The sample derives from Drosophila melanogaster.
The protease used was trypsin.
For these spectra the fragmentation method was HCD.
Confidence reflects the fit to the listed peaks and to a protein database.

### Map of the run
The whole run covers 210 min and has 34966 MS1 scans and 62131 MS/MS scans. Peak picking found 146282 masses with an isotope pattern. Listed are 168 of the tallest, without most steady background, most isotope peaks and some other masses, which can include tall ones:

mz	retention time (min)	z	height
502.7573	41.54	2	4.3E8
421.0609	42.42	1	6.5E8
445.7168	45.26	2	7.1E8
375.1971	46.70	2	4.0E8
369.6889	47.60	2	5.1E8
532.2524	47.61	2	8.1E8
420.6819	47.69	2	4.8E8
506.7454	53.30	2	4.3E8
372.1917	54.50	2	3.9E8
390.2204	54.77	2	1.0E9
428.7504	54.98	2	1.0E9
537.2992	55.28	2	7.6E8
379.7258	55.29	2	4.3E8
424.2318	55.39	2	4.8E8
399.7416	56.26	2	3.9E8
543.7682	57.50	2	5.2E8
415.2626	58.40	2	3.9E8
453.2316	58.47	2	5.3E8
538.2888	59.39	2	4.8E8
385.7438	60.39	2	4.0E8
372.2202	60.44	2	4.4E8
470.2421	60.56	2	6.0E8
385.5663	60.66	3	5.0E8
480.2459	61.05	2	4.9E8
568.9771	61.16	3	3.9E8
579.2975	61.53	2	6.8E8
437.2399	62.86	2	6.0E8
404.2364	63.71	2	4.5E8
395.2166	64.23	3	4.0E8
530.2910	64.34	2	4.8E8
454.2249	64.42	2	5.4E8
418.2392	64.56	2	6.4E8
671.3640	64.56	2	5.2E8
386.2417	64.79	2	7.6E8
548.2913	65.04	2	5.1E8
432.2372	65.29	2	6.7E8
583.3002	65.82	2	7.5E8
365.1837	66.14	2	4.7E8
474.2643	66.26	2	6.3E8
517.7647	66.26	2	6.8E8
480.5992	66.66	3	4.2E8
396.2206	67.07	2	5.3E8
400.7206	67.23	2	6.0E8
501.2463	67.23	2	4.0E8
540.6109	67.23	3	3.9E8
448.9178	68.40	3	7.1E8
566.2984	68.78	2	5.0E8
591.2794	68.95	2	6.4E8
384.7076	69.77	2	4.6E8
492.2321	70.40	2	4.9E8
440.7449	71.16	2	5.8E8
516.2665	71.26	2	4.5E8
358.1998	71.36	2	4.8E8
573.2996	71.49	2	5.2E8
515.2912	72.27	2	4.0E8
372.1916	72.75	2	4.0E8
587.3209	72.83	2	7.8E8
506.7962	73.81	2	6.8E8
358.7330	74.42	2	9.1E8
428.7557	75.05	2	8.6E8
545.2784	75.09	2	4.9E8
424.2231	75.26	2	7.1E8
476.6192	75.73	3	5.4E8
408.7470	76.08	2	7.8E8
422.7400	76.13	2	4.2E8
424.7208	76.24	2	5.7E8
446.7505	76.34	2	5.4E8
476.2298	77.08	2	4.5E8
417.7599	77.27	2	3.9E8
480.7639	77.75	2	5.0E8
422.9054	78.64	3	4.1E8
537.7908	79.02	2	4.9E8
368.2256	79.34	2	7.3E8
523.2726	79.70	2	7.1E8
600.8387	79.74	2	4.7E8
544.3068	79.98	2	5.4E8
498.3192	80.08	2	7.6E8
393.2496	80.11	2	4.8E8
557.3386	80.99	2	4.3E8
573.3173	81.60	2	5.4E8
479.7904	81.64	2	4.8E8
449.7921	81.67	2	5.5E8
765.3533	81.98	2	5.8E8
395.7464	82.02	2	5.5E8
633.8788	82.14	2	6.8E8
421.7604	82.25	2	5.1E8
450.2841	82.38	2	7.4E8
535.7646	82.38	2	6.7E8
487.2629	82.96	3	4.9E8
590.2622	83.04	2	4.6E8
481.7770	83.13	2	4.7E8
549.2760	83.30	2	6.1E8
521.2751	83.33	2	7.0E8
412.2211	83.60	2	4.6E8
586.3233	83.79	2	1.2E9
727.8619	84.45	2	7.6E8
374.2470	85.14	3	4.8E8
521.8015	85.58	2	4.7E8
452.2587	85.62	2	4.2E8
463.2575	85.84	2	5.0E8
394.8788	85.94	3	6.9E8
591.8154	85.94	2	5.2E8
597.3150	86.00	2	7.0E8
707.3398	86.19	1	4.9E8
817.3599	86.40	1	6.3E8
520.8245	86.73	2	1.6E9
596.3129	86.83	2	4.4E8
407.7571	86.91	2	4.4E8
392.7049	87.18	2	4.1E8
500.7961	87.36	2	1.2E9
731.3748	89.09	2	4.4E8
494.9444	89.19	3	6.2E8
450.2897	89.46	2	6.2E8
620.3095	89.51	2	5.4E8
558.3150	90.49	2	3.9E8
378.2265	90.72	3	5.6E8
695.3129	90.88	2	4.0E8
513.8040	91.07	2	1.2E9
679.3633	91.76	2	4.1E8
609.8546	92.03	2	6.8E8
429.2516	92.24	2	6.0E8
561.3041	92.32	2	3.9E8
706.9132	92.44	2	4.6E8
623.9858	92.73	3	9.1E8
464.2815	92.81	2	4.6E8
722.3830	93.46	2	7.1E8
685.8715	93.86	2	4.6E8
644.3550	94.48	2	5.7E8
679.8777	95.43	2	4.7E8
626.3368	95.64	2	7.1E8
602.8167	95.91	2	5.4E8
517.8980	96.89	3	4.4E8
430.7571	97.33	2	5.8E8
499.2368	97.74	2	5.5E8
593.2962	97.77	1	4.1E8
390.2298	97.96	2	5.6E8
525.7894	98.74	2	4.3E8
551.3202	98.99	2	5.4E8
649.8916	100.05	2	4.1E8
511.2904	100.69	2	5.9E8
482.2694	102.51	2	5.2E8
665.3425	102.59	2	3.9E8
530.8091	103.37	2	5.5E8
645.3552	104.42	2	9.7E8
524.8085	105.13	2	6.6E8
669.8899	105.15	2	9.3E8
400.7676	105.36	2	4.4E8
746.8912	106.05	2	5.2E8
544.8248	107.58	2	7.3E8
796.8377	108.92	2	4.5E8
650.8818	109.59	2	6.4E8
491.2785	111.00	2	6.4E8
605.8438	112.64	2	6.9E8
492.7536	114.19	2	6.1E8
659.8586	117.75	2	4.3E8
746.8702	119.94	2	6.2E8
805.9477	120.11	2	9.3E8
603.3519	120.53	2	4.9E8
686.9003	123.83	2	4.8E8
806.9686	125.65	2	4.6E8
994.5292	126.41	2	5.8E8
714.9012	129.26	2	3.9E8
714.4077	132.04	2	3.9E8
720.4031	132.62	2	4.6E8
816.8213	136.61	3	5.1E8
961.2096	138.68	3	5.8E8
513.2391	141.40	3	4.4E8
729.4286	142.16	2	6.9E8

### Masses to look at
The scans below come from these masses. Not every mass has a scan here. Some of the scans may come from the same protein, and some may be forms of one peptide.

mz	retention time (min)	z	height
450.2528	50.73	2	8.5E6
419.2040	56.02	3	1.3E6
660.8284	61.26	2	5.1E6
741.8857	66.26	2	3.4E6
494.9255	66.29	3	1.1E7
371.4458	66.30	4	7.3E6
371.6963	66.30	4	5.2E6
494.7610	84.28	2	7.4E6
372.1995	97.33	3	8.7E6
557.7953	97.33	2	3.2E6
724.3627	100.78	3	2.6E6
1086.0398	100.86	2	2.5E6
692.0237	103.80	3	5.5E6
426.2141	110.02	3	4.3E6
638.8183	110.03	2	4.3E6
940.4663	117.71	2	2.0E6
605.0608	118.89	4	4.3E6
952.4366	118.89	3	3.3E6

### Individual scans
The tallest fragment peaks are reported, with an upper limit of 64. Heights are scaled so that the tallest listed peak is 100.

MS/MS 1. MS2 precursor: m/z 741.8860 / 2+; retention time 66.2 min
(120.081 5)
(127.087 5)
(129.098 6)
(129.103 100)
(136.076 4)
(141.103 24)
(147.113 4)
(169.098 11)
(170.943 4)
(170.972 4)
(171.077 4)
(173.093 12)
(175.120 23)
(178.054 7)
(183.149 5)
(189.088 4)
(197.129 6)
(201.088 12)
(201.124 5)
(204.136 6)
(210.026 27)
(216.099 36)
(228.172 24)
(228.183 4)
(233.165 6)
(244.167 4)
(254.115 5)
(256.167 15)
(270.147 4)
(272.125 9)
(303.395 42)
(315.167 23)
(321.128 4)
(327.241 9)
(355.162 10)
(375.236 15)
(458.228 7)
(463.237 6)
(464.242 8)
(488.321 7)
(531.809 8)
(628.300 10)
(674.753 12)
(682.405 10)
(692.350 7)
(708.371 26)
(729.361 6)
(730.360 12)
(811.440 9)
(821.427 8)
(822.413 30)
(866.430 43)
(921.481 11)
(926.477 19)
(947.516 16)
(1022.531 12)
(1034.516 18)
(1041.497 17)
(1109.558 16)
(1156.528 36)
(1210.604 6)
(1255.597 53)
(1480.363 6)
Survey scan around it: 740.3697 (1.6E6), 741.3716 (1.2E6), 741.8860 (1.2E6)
Call: VKVDDDEGHITVR
Posterior probability: 99%
From: Sulfite oxidase, mitochondrial (shop, Q9VWP4)
Peaks accounted for:
175.120  y1
375.236  y3
488.321  y4
682.405  y6
811.440  y7
926.477  y8
1041.497  y9
1156.528  y10
1255.597  y11
628.300  y11^2
692.350  y12^2
228.172  b2
327.241  b3
458.228  KVDD internal

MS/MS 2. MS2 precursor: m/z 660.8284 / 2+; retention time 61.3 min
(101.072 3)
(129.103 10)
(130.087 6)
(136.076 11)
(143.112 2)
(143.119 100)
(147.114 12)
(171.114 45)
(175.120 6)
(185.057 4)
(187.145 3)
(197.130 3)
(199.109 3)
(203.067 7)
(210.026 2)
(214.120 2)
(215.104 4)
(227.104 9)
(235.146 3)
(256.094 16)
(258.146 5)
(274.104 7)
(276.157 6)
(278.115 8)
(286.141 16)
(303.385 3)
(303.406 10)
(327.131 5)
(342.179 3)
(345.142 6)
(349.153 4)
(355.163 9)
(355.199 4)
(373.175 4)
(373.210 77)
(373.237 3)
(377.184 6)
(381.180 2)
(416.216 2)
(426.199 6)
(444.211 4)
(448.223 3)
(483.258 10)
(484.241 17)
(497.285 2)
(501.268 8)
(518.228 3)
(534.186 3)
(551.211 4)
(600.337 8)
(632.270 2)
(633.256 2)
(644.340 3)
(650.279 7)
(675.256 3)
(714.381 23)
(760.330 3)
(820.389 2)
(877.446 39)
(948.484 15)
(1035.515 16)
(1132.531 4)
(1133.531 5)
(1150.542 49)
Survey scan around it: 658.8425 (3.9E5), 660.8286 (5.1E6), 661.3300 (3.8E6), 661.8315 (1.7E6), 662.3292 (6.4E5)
Call: AVDSAYNVQPEK
Posterior probability: 99%
From: Sulfite oxidase, mitochondrial (shop, Q9VWP4)
Peaks accounted for:
147.114  y1
276.157  y2
373.210  y3
501.268  y4
600.337  y5
714.381  y6
877.446  y7
948.484  y8
1035.515  y9
1150.542  y10
171.114  b2
286.141  b3
373.175  b4
444.211  b5
820.389  b8
129.103  y1-H2O
130.087  y1-NH3
355.199  y3-H2O
483.258  y4-H2O
484.241  y4-NH3
1132.531  y10-H2O
355.163  b4-H2O
426.199  b5-H2O
143.119  a2
258.146  a3
416.216  a5
185.057  DS-H2O internal
199.109  PE-CO internal
203.067  DS internal
214.120  NV internal
215.104  VD internal
227.104  PE internal
256.094  DSA-H2O internal
274.104  DSA internal
278.115  YN internal
342.179  NVQ internal
349.153  AYN internal
377.184  YNV internal
448.223  AYNV internal
101.072  immonium Q
136.076  immonium Y
1133.531  y10-H2O+i

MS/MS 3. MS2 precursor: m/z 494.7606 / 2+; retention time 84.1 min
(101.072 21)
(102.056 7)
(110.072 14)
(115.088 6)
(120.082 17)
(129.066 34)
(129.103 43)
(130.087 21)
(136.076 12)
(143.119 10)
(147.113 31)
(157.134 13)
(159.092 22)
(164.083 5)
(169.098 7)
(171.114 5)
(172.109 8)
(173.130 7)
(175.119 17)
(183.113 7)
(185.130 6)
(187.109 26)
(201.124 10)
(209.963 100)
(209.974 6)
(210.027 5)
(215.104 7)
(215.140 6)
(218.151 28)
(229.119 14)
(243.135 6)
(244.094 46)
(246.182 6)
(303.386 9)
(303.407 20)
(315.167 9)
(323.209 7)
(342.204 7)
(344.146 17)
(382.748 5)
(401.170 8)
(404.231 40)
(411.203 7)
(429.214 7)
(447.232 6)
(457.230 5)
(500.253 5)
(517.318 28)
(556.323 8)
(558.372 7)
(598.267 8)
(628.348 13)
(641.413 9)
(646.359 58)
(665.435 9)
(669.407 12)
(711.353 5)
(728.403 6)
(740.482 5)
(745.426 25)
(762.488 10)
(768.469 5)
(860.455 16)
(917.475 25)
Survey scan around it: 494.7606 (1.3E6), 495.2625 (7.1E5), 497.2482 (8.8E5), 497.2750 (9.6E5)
Call: AGDVEIWAK
Posterior probability: 99%
From: Sulfite oxidase, mitochondrial (shop, Q9VWP4)
Peaks accounted for:
147.113  y1
218.151  y2
404.231  y3
517.318  y4
646.359  y5
745.426  y6
860.455  y7
917.475  y8
129.066  b2
244.094  b3
129.103  y1-H2O
130.087  y1-NH3
201.124  y2-NH3
628.348  y5-H2O
315.167  y5-NH3^2
728.403  y6-NH3
101.072  a2
187.109  DV-CO internal
215.104  DV internal
215.140  EI-CO internal
229.119  VE internal
243.135  EI internal
342.204  VEI internal
344.146  DVE internal
401.170  GDVE internal
411.203  EIW-H2O internal
429.214  EIW internal
457.230  DVEI internal
500.253  EIWA internal
102.056  immonium E
159.092  immonium W

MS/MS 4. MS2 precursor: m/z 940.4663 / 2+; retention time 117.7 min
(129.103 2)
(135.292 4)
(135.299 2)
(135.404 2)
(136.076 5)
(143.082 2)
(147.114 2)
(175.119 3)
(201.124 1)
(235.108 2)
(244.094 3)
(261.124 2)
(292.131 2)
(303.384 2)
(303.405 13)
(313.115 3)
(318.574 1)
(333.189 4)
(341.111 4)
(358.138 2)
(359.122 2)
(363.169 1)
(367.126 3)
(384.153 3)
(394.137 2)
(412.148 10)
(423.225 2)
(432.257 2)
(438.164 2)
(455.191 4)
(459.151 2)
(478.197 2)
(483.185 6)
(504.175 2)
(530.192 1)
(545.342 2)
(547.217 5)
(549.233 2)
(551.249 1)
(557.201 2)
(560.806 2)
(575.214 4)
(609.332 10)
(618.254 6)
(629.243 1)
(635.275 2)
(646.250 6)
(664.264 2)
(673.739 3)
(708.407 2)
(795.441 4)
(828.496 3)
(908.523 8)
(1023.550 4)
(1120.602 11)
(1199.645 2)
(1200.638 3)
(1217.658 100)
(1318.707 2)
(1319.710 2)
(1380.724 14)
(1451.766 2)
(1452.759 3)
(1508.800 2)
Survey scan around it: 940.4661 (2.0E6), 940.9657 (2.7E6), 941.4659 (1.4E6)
Call: no peptide assigned

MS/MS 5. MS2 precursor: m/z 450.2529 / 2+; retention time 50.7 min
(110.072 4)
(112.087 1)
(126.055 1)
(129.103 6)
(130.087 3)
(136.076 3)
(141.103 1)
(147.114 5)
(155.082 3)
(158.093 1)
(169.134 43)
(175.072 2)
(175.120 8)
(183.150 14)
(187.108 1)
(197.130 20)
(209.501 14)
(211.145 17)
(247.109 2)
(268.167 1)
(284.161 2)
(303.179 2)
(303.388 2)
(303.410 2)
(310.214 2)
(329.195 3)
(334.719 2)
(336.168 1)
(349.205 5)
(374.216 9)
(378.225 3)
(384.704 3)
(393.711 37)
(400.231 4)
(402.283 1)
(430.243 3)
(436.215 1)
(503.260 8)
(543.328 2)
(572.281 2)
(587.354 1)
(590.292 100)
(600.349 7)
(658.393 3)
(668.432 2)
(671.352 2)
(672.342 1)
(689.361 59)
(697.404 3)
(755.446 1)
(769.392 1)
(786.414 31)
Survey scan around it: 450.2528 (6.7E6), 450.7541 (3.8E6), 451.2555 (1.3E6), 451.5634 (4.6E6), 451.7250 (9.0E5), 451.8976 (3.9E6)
Call: LPVSEAQR
Posterior probability: 99%
From: Sulfite oxidase, mitochondrial (shop, Q9VWP4)
Peaks accounted for:
175.120  y1
303.179  y2
374.216  y3
503.260  y4
590.292  y5
689.361  y6
786.414  y7
393.711  y7^2
211.145  b2
310.214  b3
158.093  y1-NH3
572.281  y5-H2O
671.352  y6-H2O
769.392  y7-NH3
384.704  y7-H2O^2
183.150  a2
169.134  PV-CO internal
187.108  VS internal
197.130  PV internal
284.161  PVS internal
112.087  immonium R-NH3
Apparently also in the isolation window: DSPGLTPGR (2+, m/z 450.23): y3 329.195, y4 430.243, y5 543.328, y6 600.349, y7 697.404

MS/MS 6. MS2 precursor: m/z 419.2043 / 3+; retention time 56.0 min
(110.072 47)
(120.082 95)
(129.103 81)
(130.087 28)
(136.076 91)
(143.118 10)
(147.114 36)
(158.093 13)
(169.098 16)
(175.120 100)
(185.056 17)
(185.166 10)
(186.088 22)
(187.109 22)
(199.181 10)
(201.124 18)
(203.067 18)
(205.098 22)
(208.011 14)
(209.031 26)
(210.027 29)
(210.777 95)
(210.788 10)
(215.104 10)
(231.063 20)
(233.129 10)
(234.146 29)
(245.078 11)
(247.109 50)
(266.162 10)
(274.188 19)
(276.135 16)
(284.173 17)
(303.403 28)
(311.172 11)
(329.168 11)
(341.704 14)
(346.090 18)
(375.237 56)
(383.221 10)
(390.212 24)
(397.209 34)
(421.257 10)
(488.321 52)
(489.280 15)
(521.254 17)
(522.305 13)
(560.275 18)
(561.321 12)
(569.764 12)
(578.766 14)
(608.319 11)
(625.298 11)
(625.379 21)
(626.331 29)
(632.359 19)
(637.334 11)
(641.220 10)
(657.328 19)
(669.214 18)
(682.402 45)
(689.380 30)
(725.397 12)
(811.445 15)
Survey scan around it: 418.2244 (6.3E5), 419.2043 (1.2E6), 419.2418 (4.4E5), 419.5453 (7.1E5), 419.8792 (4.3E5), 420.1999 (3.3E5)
Against scan 1, this peptide measures about 227.17 Da lighter. The peaks in common include scan 1's y1, y3, y4, y6 and y7. Moved by the same mass, divided by the ion's charge: that scan's y12^2 to 578.766 (y10^2 here).
Call: VDDDEGHITVR
Posterior probability: 99%
From: Sulfite oxidase, mitochondrial (shop, Q9VWP4)
Peaks accounted for:
175.120  y1
274.188  y2
375.237  y3
488.321  y4
625.379  y5
682.402  y6
341.704  y6^2
811.445  y7
521.254  y9^2
578.766  y10^2
215.104  b2
158.093  y1-NH3
569.764  y10-H2O^2
187.109  a2
346.090  DDD internal
110.072  immonium H

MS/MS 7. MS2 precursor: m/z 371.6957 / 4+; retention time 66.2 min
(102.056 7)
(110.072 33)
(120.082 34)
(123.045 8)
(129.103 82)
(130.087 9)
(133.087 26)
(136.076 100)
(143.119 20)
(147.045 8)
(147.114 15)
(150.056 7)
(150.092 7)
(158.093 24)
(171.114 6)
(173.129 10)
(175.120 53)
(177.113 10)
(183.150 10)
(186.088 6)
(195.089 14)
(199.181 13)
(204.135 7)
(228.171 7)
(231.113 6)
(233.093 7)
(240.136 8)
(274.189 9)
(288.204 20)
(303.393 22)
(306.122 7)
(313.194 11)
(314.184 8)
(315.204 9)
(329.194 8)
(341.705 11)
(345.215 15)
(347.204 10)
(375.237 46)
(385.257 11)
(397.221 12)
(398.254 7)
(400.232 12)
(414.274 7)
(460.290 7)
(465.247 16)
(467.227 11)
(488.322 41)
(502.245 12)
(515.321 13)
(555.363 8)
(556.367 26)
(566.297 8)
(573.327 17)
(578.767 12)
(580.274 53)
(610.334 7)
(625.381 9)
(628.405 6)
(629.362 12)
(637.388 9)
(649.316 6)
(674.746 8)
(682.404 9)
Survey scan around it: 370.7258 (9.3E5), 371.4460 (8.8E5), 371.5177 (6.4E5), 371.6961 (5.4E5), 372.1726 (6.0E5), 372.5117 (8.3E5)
Call: VKVDDDEGHITVR picked at isotope +1
Posterior probability: 99%
From: Sulfite oxidase, mitochondrial (shop, Q9VWP4)
Peaks accounted for:
175.120  y1
274.189  y2
375.237  y3
488.322  y4
625.381  y5
313.194  y5^2
682.404  y6
341.705  y6^2
578.767  y10^2
228.171  b2
158.093  y1-NH3
397.221  y7-H2O^2
102.056  immonium E
110.072  immonium H

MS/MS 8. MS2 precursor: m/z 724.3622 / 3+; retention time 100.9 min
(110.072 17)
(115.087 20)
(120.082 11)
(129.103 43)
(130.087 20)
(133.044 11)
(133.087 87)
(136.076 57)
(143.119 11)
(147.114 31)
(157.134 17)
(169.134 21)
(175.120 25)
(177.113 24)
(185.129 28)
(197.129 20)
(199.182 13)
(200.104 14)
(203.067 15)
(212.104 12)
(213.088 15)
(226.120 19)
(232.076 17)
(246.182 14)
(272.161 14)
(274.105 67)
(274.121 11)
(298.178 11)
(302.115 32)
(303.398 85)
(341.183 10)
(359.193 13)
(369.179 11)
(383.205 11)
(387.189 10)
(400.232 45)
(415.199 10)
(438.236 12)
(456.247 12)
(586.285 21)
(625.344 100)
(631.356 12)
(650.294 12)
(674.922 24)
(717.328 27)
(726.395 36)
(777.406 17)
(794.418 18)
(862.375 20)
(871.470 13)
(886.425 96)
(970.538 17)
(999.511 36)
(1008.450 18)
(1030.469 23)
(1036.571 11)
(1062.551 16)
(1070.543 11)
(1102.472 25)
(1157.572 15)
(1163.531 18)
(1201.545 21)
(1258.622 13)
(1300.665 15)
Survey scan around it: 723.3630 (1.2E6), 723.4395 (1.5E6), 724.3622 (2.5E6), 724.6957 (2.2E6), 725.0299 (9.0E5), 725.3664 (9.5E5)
Call: SDAIQAMPVTSAIC(+57.02)TPQPGAR
Posterior probability: 99%
From: Sulfite oxidase, mitochondrial (shop, Q9VWP4)
Peaks accounted for:
175.120  y1
400.232  y4
625.344  y6
726.395  y7
886.425  y8
999.511  y9
1070.543  y10
1157.572  y11
1258.622  y12
203.067  b2
274.105  b3
387.189  b4
586.285  b6
717.328  b7
383.205  y4-NH3
369.179  b4-H2O
359.193  a4
226.120  PGA internal
272.161  SAI internal
298.178  PVT internal
456.247  PVTSA internal
133.044  immonium C(cam)

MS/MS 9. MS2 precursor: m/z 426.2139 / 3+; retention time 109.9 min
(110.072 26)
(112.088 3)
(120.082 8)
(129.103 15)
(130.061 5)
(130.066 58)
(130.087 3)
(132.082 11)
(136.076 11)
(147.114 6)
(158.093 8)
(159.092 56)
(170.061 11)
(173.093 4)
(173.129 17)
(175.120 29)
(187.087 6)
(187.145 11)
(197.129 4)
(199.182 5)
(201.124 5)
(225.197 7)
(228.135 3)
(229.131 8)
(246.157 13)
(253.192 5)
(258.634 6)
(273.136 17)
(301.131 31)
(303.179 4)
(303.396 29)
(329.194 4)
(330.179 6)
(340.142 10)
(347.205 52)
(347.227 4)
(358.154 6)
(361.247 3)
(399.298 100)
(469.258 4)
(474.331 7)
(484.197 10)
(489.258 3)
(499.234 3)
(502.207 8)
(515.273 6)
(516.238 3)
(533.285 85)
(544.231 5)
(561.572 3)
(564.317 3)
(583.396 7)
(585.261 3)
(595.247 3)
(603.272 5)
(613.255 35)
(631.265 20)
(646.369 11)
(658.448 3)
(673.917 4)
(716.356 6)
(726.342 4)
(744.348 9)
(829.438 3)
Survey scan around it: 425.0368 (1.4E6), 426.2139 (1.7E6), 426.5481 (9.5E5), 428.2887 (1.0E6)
Call: HYGWSLWTAR
Posterior probability: 99%
From: Sulfite oxidase, mitochondrial (shop, Q9VWP4)
Peaks accounted for:
175.120  y1
246.157  y2
347.205  y3
533.285  y4
646.369  y5
301.131  b2
358.154  b3
544.231  b4
631.265  b5
744.348  b6
516.238  b8^2
158.093  y1-NH3
229.131  y2-NH3
329.194  y3-H2O
330.179  y3-NH3
515.273  y4-H2O
258.634  y4-NH3^2
340.142  b3-H2O
613.255  b5-H2O
726.342  b6-H2O
273.136  a2
603.272  a5
716.356  a6
173.093  TA internal
173.129  SL-CO internal
201.124  SL internal
110.072  immonium H
112.088  immonium R-NH3
136.076  immonium Y
159.092  immonium W

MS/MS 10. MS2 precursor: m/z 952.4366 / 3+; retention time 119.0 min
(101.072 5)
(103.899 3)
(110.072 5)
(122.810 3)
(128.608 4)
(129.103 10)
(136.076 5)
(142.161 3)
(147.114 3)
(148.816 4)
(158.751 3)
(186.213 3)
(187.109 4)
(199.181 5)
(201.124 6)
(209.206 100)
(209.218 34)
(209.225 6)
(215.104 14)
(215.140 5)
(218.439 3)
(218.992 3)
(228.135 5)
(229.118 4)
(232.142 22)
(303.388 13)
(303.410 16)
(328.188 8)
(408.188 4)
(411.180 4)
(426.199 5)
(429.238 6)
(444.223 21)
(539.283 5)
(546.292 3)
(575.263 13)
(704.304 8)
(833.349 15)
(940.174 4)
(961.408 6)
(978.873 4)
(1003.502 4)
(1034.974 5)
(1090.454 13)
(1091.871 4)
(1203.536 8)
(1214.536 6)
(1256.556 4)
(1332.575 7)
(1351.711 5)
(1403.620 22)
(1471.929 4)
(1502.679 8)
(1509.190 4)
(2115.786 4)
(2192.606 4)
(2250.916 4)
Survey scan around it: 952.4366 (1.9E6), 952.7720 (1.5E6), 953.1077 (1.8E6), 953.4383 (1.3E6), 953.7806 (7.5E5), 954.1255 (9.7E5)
Call: VDLTNDEGVSWHVAELEQEEMPDGR
Posterior probability: 99%
From: Sulfite oxidase, mitochondrial (shop, Q9VWP4)
Peaks accounted for:
232.142  y2
444.223  y4
575.263  y5
704.304  y6
833.349  y7
961.408  y8
1090.454  y9
1203.536  y10
1332.575  y11
1403.620  y12
1502.679  y13
1034.974  y18^2
215.104  b2
328.188  b3
429.238  b4
187.109  a2
411.180  SWH internal
101.072  immonium Q
110.072  immonium H

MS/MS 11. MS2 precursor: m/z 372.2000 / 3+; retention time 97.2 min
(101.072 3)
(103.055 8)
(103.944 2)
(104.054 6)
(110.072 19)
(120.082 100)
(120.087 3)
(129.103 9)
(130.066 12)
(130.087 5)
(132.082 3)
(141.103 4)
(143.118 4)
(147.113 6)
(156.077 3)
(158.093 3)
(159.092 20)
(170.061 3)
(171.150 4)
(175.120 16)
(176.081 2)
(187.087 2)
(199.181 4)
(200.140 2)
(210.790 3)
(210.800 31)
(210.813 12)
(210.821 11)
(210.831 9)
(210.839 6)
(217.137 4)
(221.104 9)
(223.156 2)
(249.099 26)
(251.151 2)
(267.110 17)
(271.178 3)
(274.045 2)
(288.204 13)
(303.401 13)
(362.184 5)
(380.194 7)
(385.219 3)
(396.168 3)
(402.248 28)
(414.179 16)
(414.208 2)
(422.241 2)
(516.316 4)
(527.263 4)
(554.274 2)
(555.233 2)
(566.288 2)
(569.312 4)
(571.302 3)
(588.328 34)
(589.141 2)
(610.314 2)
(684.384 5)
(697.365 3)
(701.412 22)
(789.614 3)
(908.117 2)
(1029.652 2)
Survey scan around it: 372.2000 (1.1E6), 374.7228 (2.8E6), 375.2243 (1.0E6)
Call: FEHIWNLR
Posterior probability: 99%
From: Sulfite oxidase, mitochondrial (shop, Q9VWP4)
Peaks accounted for:
175.120  y1
288.204  y2
402.248  y3
588.328  y4
701.412  y5
414.179  b3
527.263  b4
158.093  y1-NH3
271.178  y2-NH3
385.219  y3-NH3
571.302  y4-NH3
684.384  y5-NH3
396.168  b3-H2O
223.156  HI-CO internal
249.099  EH-H2O internal
251.151  HI internal
267.110  EH internal
362.184  EHI-H2O internal
380.194  EHI internal
110.072  immonium H
120.082  immonium F
159.092  immonium W

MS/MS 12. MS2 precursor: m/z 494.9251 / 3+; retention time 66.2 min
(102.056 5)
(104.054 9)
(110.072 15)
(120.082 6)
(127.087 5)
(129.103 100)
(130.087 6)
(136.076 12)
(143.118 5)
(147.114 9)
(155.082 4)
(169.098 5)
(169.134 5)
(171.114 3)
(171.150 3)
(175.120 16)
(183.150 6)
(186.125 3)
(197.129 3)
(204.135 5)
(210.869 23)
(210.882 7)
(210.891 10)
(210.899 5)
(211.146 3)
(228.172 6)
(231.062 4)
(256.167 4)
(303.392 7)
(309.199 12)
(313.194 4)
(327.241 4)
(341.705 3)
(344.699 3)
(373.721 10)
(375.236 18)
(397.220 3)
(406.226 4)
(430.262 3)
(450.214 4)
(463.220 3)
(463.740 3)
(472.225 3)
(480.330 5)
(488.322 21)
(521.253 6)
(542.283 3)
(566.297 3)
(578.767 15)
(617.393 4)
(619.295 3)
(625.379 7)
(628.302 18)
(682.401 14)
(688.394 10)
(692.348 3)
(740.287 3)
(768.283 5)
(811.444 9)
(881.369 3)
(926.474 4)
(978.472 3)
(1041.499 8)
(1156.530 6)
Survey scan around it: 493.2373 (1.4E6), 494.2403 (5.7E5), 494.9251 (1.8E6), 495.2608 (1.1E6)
Same neutral mass as scan 1, at another charge and at about the same time. Shared peaks include that scan's y4, y6, y7, y8, y9, y10, y11^2 and y12^2.
Call: VKVDDDEGHITVR
Posterior probability: 99%
From: Sulfite oxidase, mitochondrial (shop, Q9VWP4)
Peaks accounted for:
175.120  y1
375.236  y3
488.322  y4
625.379  y5
313.194  y5^2
682.401  y6
341.705  y6^2
811.444  y7
406.226  y7^2
926.474  y8
463.740  y8^2
1041.499  y9
521.253  y9^2
1156.530  y10
578.767  y10^2
628.302  y11^2
692.348  y12^2
228.172  b2
327.241  b3
397.220  y7-H2O^2
619.295  y11-H2O^2
211.146  b2-NH3
102.056  immonium E
110.072  immonium H

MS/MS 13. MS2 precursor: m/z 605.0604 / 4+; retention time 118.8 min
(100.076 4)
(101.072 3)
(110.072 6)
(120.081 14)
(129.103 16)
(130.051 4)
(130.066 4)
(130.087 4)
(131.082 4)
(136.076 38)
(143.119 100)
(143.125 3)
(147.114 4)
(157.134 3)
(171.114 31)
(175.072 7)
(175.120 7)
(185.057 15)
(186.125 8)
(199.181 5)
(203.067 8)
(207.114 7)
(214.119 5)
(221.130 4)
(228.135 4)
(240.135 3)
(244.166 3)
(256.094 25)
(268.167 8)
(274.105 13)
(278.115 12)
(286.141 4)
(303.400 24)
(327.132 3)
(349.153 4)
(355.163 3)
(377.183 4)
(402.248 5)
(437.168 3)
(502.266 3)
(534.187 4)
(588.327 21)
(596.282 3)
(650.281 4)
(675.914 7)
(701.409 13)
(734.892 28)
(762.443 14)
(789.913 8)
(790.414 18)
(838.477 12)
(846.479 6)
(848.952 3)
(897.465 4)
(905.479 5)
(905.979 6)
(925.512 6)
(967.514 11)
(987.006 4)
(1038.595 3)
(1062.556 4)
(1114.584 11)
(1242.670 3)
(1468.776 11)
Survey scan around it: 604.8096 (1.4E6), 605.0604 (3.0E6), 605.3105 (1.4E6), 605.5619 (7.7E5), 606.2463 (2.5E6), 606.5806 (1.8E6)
Call: AVDSAYNVQPEKFEHIWNLR picked at isotope +1
Posterior probability: 99%
From: Sulfite oxidase, mitochondrial (shop, Q9VWP4)
Peaks accounted for:
175.120  y1
402.248  y3
588.327  y4
701.409  y5
838.477  y6
967.514  y7
1114.584  y8
1242.670  y9
1468.776  y11
734.892  y11^2
905.479  y14^2
987.006  y15^2
171.114  b2
286.141  b3
789.913  y12-H2O^2
790.414  y12-NH3^2
355.163  b4-H2O
143.119  a2
175.072  DS-CO internal
185.057  DS-H2O internal
186.125  NV-CO internal
203.067  DS internal
214.119  NV internal
228.135  VQ internal
256.094  DSA-H2O internal
274.105  DSA internal
278.115  YN internal
349.153  AYN internal
377.183  YNV internal
437.168  DSAY internal
502.266  PEKF internal
101.072  immonium Q
110.072  immonium H
120.081  immonium F
136.076  immonium Y
905.979  y14^2+i

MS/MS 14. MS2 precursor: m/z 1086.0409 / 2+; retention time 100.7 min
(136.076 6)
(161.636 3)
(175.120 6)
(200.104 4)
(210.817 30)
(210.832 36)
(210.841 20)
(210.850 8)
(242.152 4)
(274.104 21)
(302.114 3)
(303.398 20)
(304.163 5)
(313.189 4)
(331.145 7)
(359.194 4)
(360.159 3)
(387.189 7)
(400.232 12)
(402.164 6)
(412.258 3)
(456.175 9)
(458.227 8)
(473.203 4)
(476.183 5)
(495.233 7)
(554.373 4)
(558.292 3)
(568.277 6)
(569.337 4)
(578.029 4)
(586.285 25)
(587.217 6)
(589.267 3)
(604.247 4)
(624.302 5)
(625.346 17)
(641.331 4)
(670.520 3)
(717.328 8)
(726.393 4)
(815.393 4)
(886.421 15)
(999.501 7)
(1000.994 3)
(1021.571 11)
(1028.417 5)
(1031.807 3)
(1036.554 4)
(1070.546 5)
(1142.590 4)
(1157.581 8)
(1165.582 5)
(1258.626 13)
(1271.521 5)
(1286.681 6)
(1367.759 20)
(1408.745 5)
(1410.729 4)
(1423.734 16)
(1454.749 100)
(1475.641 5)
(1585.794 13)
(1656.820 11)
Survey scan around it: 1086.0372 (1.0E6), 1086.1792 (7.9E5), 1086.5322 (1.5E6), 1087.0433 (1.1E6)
The same neutral mass as scan 8, in a different charge state and at about the same time. Recurring here: that scan's y4, y6, y7, y8, y9, y10, y11 and y12.
Call: SDAIQAMPVTSAIC(+57.02)TPQPGAR
Posterior probability: 99%
From: Sulfite oxidase, mitochondrial (shop, Q9VWP4)
Peaks accounted for:
175.120  y1
400.232  y4
625.346  y6
726.393  y7
886.421  y8
999.501  y9
1070.546  y10
1157.581  y11
1258.626  y12
1454.749  y14
1585.794  y15
1656.820  y16
274.104  b3
387.189  b4
586.285  b6
717.328  b7
568.277  b6-H2O
359.194  a4
558.292  a6
200.104  QA internal
242.152  IQ internal
313.189  AIQ internal
331.145  QAM internal

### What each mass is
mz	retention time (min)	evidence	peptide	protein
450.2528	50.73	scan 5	LPVSEAQR	shop
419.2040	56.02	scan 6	VDDDEGHITVR	shop
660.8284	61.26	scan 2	AVDSAYNVQPEK	shop
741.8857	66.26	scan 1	VKVDDDEGHITVR	shop
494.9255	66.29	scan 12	VKVDDDEGHITVR	shop
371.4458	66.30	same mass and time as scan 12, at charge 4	VKVDDDEGHITVR	shop
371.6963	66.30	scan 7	VKVDDDEGHITVR picked at isotope +1	shop
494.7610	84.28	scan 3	AGDVEIWAK	shop
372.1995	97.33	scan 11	FEHIWNLR	shop
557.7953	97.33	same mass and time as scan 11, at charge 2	FEHIWNLR	shop
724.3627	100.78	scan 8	SDAIQAMPVTSAIC(+57.02)TPQPGAR	shop
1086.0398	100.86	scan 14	SDAIQAMPVTSAIC(+57.02)TPQPGAR	shop
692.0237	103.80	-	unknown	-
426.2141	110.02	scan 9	HYGWSLWTAR	shop
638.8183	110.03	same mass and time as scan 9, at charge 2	HYGWSLWTAR	shop
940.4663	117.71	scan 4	unknown	-
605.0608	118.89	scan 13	AVDSAYNVQPEKFEHIWNLR picked at isotope +1	shop
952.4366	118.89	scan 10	VDLTNDEGVSWHVAELEQEEMPDGR	shop

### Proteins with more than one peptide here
- Scans 1, 2, 3, 5, 6, 7, 8, 9, 10, 11, 12, 13 and 14: 10 peptides of Sulfite oxidase, mitochondrial (shop, Q9VWP4). These scans cover residues 439-472, 486-528 and 530-558 of its 573 residues.